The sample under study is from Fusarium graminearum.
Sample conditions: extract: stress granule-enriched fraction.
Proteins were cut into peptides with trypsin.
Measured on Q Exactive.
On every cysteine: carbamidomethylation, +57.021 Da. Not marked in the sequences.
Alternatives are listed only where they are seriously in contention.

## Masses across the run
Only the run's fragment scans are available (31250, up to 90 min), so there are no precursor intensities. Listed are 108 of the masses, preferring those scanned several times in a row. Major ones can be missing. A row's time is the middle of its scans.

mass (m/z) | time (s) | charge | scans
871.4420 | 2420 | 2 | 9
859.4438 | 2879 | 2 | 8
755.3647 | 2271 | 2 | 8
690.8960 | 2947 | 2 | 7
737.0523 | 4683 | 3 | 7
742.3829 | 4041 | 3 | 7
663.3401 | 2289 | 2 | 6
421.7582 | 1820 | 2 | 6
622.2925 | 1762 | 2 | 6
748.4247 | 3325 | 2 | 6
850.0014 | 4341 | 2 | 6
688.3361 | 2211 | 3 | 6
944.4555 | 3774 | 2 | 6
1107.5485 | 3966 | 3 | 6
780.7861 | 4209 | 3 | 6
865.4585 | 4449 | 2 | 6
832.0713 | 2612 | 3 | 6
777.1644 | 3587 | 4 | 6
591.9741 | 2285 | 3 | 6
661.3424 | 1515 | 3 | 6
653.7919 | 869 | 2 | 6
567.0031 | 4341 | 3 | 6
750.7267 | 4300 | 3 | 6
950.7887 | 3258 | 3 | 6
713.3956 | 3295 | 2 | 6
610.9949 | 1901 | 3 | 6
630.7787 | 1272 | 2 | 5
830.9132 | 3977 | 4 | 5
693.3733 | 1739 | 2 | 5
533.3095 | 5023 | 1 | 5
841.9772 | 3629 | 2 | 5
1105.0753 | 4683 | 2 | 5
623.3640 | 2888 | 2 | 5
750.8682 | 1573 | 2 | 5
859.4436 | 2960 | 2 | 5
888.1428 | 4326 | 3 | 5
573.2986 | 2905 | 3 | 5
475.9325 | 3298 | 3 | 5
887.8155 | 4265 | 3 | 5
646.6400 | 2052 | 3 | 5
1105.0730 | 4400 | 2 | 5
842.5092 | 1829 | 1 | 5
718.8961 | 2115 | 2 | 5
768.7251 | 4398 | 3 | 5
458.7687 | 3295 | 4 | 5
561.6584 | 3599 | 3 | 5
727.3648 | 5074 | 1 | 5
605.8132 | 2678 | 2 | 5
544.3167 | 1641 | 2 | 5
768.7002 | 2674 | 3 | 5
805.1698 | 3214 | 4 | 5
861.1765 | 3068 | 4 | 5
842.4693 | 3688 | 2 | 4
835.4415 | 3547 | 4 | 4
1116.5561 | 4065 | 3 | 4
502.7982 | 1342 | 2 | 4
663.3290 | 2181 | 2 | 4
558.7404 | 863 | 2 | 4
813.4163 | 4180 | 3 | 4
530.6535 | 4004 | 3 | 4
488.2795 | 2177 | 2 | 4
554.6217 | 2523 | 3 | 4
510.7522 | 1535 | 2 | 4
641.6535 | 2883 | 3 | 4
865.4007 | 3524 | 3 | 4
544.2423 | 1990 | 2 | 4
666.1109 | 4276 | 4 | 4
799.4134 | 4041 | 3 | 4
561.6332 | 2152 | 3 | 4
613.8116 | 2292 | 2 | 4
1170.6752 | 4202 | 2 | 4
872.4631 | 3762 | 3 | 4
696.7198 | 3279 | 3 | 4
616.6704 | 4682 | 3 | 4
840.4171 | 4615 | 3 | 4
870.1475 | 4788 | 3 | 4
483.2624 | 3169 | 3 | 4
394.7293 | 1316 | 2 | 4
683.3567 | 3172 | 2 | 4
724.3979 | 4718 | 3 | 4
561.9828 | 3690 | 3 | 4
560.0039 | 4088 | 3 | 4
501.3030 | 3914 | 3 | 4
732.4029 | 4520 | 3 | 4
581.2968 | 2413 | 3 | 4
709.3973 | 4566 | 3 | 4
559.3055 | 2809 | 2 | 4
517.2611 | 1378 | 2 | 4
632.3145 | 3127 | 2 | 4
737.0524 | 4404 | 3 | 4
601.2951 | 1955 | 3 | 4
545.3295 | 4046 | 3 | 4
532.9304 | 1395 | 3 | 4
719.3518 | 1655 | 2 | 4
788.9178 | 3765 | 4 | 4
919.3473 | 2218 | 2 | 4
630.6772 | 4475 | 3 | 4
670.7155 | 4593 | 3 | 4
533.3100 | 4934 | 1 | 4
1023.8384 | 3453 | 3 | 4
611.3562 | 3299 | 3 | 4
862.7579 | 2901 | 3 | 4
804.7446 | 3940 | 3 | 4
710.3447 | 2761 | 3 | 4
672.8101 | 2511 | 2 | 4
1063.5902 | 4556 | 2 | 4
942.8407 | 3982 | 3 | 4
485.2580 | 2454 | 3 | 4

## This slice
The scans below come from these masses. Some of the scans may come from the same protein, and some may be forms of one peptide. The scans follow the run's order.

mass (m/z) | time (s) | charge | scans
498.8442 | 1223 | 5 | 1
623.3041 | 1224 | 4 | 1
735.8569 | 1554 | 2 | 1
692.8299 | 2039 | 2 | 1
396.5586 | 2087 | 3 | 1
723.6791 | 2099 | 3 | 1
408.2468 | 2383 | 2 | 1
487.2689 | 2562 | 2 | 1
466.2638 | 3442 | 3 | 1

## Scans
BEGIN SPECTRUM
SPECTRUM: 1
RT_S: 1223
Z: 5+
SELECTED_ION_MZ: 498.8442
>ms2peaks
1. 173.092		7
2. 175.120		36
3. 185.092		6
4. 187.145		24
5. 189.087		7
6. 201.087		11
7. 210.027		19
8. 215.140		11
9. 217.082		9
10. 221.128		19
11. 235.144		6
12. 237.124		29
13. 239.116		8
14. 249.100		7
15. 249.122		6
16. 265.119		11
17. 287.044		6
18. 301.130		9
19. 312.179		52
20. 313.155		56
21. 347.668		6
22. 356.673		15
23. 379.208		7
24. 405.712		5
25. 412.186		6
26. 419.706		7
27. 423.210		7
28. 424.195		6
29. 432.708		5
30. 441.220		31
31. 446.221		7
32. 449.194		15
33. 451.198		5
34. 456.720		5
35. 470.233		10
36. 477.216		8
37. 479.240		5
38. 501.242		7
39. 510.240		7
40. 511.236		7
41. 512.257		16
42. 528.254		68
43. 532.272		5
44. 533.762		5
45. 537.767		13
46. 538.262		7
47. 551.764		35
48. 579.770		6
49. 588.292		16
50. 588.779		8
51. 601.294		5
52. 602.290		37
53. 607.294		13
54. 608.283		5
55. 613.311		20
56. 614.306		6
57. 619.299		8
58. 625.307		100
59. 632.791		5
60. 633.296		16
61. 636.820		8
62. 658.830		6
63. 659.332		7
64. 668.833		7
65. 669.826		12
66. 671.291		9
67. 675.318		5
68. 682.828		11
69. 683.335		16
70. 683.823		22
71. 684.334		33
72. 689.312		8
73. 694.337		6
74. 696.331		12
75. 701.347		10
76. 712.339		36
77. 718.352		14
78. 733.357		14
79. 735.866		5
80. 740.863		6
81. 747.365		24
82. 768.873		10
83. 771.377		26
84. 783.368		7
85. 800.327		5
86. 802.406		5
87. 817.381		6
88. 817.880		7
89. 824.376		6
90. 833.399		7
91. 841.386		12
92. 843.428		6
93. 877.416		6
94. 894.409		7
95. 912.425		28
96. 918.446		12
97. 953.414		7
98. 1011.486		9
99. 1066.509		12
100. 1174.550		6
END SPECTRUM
What each peak is:
175.12 → y1
312.18 → y2
441.22 → y3
528.25 → y4
625.31 → y5
313.16 → y5^2+
712.34 → y6
356.67 → y6^2+
841.39 → y7
912.43 → y8
1011.49 → y9
1174.55 → y10
215.14 → b2
1066.51 → b9
533.76 → b9^2+
658.83 → b11^2+
423.21 → y3-H2O
424.20 → y3-NH3
510.24 → y4-H2O
607.29 → y5-H2O
608.28 → y5-NH3
347.67 → y6-H2O^2+
412.19 → y7-H2O^2+
894.41 → y8-H2O
187.15 → a2
173.09 → AE-CO internal
185.09 → SP internal
189.09 → ES-CO internal
201.09 → AE internal
217.08 → ES internal
237.12 → TY-CO internal
239.12 → TH internal
265.12 → TY internal
301.13 → HY internal
379.21 → HQI internal
451.20 → PSEH internal
659.33 → b11^2+ 13C
Match: LTYTHGQHQIHYVAESPSEHR
Est. probability: 99%

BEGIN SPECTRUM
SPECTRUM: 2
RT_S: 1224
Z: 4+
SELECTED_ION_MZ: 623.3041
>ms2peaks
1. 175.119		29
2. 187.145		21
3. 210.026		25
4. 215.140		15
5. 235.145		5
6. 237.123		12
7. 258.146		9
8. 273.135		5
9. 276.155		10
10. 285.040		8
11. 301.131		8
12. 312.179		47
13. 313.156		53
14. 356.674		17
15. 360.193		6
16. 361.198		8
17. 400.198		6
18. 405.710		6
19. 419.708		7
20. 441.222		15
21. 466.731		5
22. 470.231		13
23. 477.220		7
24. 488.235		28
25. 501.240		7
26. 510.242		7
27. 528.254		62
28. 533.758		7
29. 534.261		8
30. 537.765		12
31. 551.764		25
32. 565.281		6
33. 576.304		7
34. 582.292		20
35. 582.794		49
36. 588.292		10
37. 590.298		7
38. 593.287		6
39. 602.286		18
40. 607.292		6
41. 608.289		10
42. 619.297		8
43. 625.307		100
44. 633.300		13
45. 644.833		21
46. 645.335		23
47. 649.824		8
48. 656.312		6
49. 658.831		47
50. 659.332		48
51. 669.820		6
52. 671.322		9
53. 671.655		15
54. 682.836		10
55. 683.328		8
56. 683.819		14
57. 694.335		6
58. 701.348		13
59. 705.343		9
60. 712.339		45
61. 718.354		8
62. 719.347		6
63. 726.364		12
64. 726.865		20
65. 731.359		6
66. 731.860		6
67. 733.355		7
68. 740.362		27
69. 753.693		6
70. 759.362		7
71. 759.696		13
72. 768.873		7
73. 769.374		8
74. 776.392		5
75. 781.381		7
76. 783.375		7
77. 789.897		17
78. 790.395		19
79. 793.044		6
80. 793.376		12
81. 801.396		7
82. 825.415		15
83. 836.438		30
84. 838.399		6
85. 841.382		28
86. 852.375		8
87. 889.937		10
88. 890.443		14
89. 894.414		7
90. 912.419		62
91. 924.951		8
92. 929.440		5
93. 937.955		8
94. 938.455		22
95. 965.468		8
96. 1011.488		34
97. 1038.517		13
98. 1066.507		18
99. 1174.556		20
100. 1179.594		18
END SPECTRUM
The same neutral mass as scan 1, in a different charge state and at about the same time. Shared peaks include scan 1's y5, y5^2+, y6, y6^2+, y7, y8, y9 and y10.
What each peak is:
175.12 → y1
312.18 → y2
441.22 → y3
528.25 → y4
625.31 → y5
313.16 → y5^2+
712.34 → y6
356.67 → y6^2+
841.38 → y7
912.42 → y8
1011.49 → y9
1174.56 → y10
656.31 → y11^2+
937.96 → y16^2+
671.32 → y17^3+
759.36 → y19^3+
793.04 → y20^3+
215.14 → b2
801.40 → b7
938.46 → b8
1066.51 → b9
533.76 → b9^2+
1179.59 → b10
590.30 → b10^2+
658.83 → b11^2+
740.36 → b12^2+
789.90 → b13^2+
825.42 → b14^2+
889.94 → b15^2+
510.24 → y4-H2O
607.29 → y5-H2O
694.34 → y6-H2O
894.41 → y8-H2O
929.44 → y16-NH3^2+
360.19 → b3-H2O
783.38 → b7-H2O
649.82 → b11-H2O^2+
731.36 → b12-H2O^2+
781.38 → b13-NH3^2+
187.15 → a2
1038.52 → a9
273.14 → HY-CO internal
301.13 → HY internal
400.20 → HYV internal
534.26 → b9^2+ 13C
659.33 → b11^2+ 13C
671.66 → y17^3+ 13C
731.86 → b12-H2O^2+ 13C
759.70 → y19^3+ 13C
790.40 → b13^2+ 13C
793.38 → y20^3+ 13C
890.44 → b15^2+ 13C
Match: LTYTHGQHQIHYVAESPSEHR
Est. probability: 99%

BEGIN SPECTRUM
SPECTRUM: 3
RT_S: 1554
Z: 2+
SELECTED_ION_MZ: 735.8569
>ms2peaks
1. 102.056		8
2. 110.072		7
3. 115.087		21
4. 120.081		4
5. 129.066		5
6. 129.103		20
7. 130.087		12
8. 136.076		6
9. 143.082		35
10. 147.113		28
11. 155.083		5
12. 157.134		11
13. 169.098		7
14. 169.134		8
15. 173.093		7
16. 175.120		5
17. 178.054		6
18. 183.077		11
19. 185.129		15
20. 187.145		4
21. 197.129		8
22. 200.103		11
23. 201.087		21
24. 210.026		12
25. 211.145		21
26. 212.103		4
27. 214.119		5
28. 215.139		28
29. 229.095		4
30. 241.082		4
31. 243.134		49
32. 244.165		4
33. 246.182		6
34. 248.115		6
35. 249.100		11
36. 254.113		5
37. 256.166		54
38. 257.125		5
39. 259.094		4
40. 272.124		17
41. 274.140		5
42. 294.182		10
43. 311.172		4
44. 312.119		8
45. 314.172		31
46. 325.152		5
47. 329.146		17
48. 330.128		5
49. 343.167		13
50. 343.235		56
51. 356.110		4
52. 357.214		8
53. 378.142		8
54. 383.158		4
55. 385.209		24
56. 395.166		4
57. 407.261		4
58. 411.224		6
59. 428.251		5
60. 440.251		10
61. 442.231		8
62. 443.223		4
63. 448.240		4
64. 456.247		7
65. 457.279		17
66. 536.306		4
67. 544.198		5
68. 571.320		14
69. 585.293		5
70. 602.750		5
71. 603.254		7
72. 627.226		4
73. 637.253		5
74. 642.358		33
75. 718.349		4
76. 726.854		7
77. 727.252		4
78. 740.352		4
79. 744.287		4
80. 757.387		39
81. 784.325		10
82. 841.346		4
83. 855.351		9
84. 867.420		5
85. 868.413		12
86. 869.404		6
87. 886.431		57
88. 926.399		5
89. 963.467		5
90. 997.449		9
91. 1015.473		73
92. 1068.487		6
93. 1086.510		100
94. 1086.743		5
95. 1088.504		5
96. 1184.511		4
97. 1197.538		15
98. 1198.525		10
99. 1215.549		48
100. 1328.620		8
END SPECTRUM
What each peak is:
147.11 → y1
246.18 → y2
343.24 → y3
457.28 → y4
571.32 → y5
642.36 → y6
757.39 → y7
886.43 → y8
1015.47 → y9
1086.51 → y10
1215.55 → y11
143.08 → b2
256.17 → b3
385.21 → b4
456.25 → b5
585.29 → b6
129.10 → y1-H2O
130.09 → y1-NH3
440.25 → y4-NH3
868.41 → y8-H2O
869.40 → y8-NH3
1197.54 → y11-H2O
1198.53 → y11-NH3
115.09 → a2
357.21 → a4
428.25 → a5
726.85 → p-H2O^2+
157.13 → AL-CO internal
169.13 → PV-CO internal
173.09 → EA-CO internal
183.08 → EA-H2O internal
185.13 → AL internal
197.13 → PV internal
201.09 → EA internal
212.10 → NP internal
215.14 → LE-CO internal
229.10 → NN internal
241.08 → EE-H2O internal
243.13 → LE internal
259.09 → EE internal
311.17 → NPV internal
312.12 → EAE-H2O internal
314.17 → ALE internal
330.13 → EAE internal
102.06 → immonium E
Match: AALEAEEDANNPVK
Est. probability: 99%

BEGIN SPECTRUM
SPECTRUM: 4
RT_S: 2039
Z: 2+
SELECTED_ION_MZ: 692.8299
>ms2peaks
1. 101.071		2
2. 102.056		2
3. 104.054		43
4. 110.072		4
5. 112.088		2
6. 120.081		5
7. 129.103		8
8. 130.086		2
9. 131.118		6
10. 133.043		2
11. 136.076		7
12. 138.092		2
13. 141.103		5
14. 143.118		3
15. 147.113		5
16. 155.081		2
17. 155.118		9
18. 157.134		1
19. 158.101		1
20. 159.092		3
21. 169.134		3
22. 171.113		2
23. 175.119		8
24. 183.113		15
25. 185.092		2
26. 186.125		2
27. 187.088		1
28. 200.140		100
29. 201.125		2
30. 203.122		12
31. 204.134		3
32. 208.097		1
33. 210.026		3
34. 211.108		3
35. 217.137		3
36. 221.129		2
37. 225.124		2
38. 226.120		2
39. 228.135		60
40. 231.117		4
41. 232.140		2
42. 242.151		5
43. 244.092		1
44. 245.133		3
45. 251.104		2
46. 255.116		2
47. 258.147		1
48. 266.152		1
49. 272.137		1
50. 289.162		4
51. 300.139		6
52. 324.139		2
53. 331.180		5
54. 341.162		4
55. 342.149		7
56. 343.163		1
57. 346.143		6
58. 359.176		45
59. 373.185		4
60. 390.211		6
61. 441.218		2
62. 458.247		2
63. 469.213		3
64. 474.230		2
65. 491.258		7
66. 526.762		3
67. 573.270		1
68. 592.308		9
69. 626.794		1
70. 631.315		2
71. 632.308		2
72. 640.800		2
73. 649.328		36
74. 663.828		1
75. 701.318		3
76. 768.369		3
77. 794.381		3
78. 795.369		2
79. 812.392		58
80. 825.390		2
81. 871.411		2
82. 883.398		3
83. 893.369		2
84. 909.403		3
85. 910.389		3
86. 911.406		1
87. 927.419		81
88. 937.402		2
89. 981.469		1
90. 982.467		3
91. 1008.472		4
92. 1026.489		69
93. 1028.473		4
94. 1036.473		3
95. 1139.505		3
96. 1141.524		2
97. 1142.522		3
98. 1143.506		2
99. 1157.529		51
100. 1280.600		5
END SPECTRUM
What each peak is:
175.12 → y1
232.14 → y2
289.16 → y3
390.21 → y4
491.26 → y5
592.31 → y6
649.33 → y7
812.39 → y8
927.42 → y9
1026.49 → y10
1157.53 → y11
228.14 → b2
359.18 → b3
458.25 → b4
573.27 → b5
272.14 → y3-NH3
373.19 → y4-NH3
474.23 → y5-NH3
631.32 → y7-H2O
632.31 → y7-NH3
794.38 → y8-H2O
795.37 → y8-NH3
909.40 → y9-H2O
910.39 → y9-NH3
1008.47 → y10-H2O
211.11 → b2-NH3
341.16 → b3-H2O
342.15 → b3-NH3
441.22 → b4-NH3
200.14 → a2
331.18 → a3
203.12 → MV-CO internal
217.14 → LM-CO internal
231.12 → MV internal
245.13 → LM internal
346.14 → MVD internal
104.05 → immonium M
112.09 → immonium R-NH3
136.08 → immonium Y
Match: NLMVDYGTTTGGR
Est. probability: 99%

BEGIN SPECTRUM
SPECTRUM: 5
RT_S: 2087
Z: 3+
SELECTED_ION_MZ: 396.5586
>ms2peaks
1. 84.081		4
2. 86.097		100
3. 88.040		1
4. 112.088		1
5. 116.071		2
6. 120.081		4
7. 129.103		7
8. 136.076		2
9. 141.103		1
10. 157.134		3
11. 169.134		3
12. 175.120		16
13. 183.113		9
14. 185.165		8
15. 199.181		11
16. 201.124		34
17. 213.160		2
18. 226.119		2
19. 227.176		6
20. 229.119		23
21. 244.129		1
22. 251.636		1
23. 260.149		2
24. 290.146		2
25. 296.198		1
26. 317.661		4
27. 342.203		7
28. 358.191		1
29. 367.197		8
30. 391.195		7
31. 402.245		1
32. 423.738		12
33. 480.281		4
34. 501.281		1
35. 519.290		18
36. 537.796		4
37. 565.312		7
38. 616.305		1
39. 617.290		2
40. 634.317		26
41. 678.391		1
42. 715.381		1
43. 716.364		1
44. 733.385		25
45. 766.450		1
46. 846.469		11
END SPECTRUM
What each peak is:
175.12 → y1
290.15 → y2
391.20 → y3
519.29 → y4
260.15 → y4^2+
634.32 → y5
317.66 → y5^2+
733.39 → y6
367.20 → y6^2+
846.47 → y7
423.74 → y7^2+
480.28 → y8^2+
537.80 → y9^2+
229.12 → b2
342.20 → b3
501.28 → y4-H2O
251.64 → y4-NH3^2+
616.31 → y5-H2O
617.29 → y5-NH3
715.38 → y6-H2O
716.36 → y6-NH3
358.19 → y6-H2O^2+
201.12 → a2
185.17 → LV-CO internal
199.18 → LL-CO internal
213.16 → LV internal
227.18 → LL internal
244.13 → DK internal
84.08 → immonium K-NH3
86.10 → immonium L/I
88.04 → immonium D
112.09 → immonium R-NH3
Match: LDLLVDKTDR
Est. probability: 99%

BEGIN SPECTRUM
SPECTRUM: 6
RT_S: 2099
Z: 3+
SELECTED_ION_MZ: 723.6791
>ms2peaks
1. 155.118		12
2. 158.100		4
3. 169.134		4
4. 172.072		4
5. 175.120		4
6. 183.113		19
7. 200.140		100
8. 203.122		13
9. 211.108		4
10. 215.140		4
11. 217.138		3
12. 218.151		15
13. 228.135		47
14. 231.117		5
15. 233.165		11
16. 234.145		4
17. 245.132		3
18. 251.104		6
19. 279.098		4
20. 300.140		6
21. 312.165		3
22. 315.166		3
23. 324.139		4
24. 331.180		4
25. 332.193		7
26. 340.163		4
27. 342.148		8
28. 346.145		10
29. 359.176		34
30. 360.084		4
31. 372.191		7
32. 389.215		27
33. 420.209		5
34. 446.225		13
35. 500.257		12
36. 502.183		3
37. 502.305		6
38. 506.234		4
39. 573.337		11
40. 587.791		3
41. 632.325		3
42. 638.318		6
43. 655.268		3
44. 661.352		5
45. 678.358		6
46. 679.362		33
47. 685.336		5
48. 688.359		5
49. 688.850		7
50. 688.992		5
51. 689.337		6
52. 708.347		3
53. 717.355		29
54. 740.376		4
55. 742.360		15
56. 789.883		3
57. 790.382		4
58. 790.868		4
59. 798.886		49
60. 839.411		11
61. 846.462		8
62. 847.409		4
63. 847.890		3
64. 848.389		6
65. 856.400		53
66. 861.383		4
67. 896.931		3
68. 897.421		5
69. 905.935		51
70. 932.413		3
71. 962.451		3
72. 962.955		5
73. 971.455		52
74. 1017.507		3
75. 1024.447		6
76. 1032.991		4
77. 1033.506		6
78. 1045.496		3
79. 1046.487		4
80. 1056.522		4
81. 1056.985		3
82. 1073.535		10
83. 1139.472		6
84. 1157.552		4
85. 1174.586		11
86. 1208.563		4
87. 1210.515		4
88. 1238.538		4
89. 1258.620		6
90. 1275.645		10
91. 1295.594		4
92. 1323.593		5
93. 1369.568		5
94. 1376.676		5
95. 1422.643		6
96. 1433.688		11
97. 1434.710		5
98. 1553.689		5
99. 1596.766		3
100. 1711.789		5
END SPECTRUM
Relative to scan 4, this peptide measures about 784.37 Da heavier. Recurring here: that scan's b2 and b3. Moved by the same mass: that scan's y3 to 1073.54 (y11 here), y4 to 1174.59 (y12 here), y6 to 1376.68 (y14 here), y8 to 1596.77 (y16 here), y9 to 1711.79 (y17 here).
What each peak is:
218.15 → y2
332.19 → y3
389.22 → y4
502.31 → y5
573.34 → y6
688.36 → y7
1073.54 → y11
1174.59 → y12
587.79 → y12^2+
638.32 → y13^2+
1376.68 → y14
688.85 → y14^2+
717.36 → y15^2+
1596.77 → y16
798.89 → y16^2+
1711.79 → y17
856.40 → y17^2+
905.94 → y18^2+
971.46 → y19^2+
228.14 → b2
359.18 → b3
315.17 → y3-NH3
372.19 → y4-NH3
1157.55 → y12-NH3
708.35 → y15-H2O^2+
789.88 → y16-H2O^2+
847.89 → y17-NH3^2+
896.93 → y18-H2O^2+
897.42 → y18-NH3^2+
962.45 → y19-H2O^2+
211.11 → b2-NH3
342.15 → b3-NH3
200.14 → a2
331.18 → a3
172.07 → GN internal
203.12 → MV-CO internal
217.14 → LM-CO internal
231.12 → MV internal
245.13 → LM internal
251.10 → DY-CO internal
279.10 → DY internal
346.15 → MVD internal
790.38 → y16-H2O^2+ 13C
848.39 → y17-NH3^2+ 13C
962.96 → y19-H2O^2+ 13C
Match: NLMVDYGTTTGGRDDAIGNAK
Est. probability: 99%

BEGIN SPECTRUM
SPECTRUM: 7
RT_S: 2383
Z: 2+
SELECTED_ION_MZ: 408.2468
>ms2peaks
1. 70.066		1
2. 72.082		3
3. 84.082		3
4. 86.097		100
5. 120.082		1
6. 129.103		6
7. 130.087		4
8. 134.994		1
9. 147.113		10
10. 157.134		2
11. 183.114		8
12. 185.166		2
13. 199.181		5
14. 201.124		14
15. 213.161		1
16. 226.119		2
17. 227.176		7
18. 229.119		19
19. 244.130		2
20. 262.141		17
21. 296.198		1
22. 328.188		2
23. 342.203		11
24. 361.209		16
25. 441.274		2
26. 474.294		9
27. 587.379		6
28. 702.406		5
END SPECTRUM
Compared with scan 5, this peptide measures about 372.17 Da lighter. Recurring here: scan 5's b2 and b3. Shifted by that mass: scan 5's y4 to 147.11 (y1 here), y5 to 262.14 (y2 here), y6 to 361.21 (y3 here), y7 to 474.29 (y4 here).
What each peak is:
147.11 → y1
262.14 → y2
361.21 → y3
474.29 → y4
587.38 → y5
702.41 → y6
229.12 → b2
342.20 → b3
129.10 → y1-H2O
130.09 → y1-NH3
244.13 → y2-H2O
201.12 → a2
185.17 → LV-CO internal
199.18 → LL-CO internal
213.16 → LV internal
227.18 → LL internal
328.19 → LVD internal
441.27 → DLLV internal
72.08 → immonium V
84.08 → immonium K-NH3
86.10 → immonium L/I
Match: LDLLVDK
Est. probability: 99%

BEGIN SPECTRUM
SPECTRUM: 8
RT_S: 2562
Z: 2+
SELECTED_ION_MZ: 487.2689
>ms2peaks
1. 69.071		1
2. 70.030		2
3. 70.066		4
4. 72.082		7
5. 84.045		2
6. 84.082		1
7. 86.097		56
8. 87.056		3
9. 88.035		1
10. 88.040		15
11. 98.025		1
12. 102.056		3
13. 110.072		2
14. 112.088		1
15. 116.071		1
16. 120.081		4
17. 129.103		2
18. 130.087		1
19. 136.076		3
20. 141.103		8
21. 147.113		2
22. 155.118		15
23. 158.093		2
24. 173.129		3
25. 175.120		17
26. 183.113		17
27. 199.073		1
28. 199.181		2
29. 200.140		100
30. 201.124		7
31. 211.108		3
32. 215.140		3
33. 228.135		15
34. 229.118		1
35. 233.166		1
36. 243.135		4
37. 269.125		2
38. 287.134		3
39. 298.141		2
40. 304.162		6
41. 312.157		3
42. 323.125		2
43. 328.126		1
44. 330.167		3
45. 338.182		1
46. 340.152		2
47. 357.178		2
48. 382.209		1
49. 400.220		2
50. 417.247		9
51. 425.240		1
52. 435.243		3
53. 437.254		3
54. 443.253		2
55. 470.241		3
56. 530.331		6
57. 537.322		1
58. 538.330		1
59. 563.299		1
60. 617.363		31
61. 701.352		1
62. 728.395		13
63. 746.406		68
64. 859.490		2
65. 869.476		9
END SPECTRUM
What each peak is:
175.12 → y1
304.16 → y2
417.25 → y3
530.33 → y4
617.36 → y5
746.41 → y6
859.49 → y7
228.14 → b2
357.18 → b3
158.09 → y1-NH3
287.13 → y2-NH3
400.22 → y3-NH3
728.40 → y6-H2O
211.11 → b2-NH3
340.15 → b3-NH3
87.06 → a1
200.14 → a2
173.13 → SL-CO internal
183.11 → SL-H2O internal
201.12 → SL internal
215.14 → IE-CO internal
243.14 → IE internal
312.16 → IES-H2O internal
330.17 → IES internal
443.25 → IESL internal
84.05 → immonium E-H2O
86.10 → immonium L/I
102.06 → immonium E
112.09 → immonium R-NH3
Match: NIESLLER
Est. probability: 99%

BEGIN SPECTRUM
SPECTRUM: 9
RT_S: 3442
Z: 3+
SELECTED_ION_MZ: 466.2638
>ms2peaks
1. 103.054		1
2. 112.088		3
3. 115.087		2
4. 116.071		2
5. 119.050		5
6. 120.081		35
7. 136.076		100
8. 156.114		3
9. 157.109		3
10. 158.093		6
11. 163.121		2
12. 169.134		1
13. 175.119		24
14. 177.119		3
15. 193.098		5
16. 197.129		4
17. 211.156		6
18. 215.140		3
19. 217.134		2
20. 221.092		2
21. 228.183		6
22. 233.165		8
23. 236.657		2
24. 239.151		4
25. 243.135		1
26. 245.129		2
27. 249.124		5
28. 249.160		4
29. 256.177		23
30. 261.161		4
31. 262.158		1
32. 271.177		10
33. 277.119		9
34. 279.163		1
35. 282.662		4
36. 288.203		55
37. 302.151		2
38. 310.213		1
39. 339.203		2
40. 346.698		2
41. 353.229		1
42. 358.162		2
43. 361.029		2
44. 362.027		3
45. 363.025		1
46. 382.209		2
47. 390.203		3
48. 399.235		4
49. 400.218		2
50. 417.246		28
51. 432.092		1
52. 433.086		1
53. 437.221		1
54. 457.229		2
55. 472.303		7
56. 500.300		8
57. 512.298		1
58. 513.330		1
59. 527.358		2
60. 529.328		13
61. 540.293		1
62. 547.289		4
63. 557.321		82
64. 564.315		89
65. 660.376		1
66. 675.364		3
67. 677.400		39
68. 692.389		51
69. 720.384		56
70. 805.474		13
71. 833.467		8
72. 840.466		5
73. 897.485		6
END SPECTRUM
What each peak is:
175.12 → y1
288.20 → y2
417.25 → y3
564.32 → y4
282.66 → y4^2+
677.40 → y5
339.20 → y5^2+
840.47 → y6
897.49 → y7
256.18 → b2
353.23 → b3
177.12 → b3^2+
500.30 → b4
557.32 → b5
279.16 → b5^2+
720.38 → b6
833.47 → b7
157.11 → y1-H2O
158.09 → y1-NH3
271.18 → y2-NH3
399.24 → y3-H2O
400.22 → y3-NH3
547.29 → y4-NH3
660.38 → y5-NH3
239.15 → b2-NH3
540.29 → b5-NH3
228.18 → a2
472.30 → a4
529.33 → a5
692.39 → a6
805.47 → a7
169.13 → VP-CO internal
193.10 → GY-CO internal
197.13 → VP internal
215.14 → EI-CO internal
217.13 → PF-CO internal
221.09 → GY internal
233.17 → LF-CO internal
243.14 → EI internal
245.13 → PF internal
249.12 → FE-CO internal
261.16 → LF internal
277.12 → FE internal
302.15 → PFG internal
390.20 → LFE internal
112.09 → immonium R-NH3
120.08 → immonium F
136.08 → immonium Y
Match: RVPFGYLFEIR
Est. probability: 99%

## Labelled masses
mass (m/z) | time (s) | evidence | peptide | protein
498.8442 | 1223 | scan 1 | LTYTHGQHQIHYVAESPSEHR | Synaptobrevin homolog YKT6 (A0A2H3GZ22)
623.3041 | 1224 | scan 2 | LTYTHGQHQIHYVAESPSEHR | Synaptobrevin homolog YKT6 (A0A2H3GZ22)
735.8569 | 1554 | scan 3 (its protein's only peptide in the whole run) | AALEAEEDANNPVK | Chromosome 3, complete genome (I1RMC8) (rests on one peptide)
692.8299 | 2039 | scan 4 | NLMVDYGTTTGGR | Synaptobrevin homolog YKT6 (A0A2H3GZ22)
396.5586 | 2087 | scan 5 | LDLLVDKTDR | Synaptobrevin homolog YKT6 (A0A2H3GZ22)
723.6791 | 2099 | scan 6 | NLMVDYGTTTGGRDDAIGNAK | Synaptobrevin homolog YKT6 (A0A2H3GZ22)
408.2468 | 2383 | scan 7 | LDLLVDK | Synaptobrevin homolog YKT6 (A0A2H3GZ22)
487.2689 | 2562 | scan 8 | NIESLLER | Synaptobrevin homolog YKT6 (A0A2H3GZ22)
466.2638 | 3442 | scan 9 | RVPFGYLFEIR | Synaptobrevin homolog YKT6 (A0A2H3GZ22)

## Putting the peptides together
- Scans 1, 2, 4, 5, 6, 7, 8 and 9: 7 peptides of Synaptobrevin homolog YKT6 (FUG_LOCUS237217, A0A2H3GZ22, Gibberella zeae). These scans cover residues 53-73, 94-104, 134-154, 167-174 and 178-187 of its 236 residues.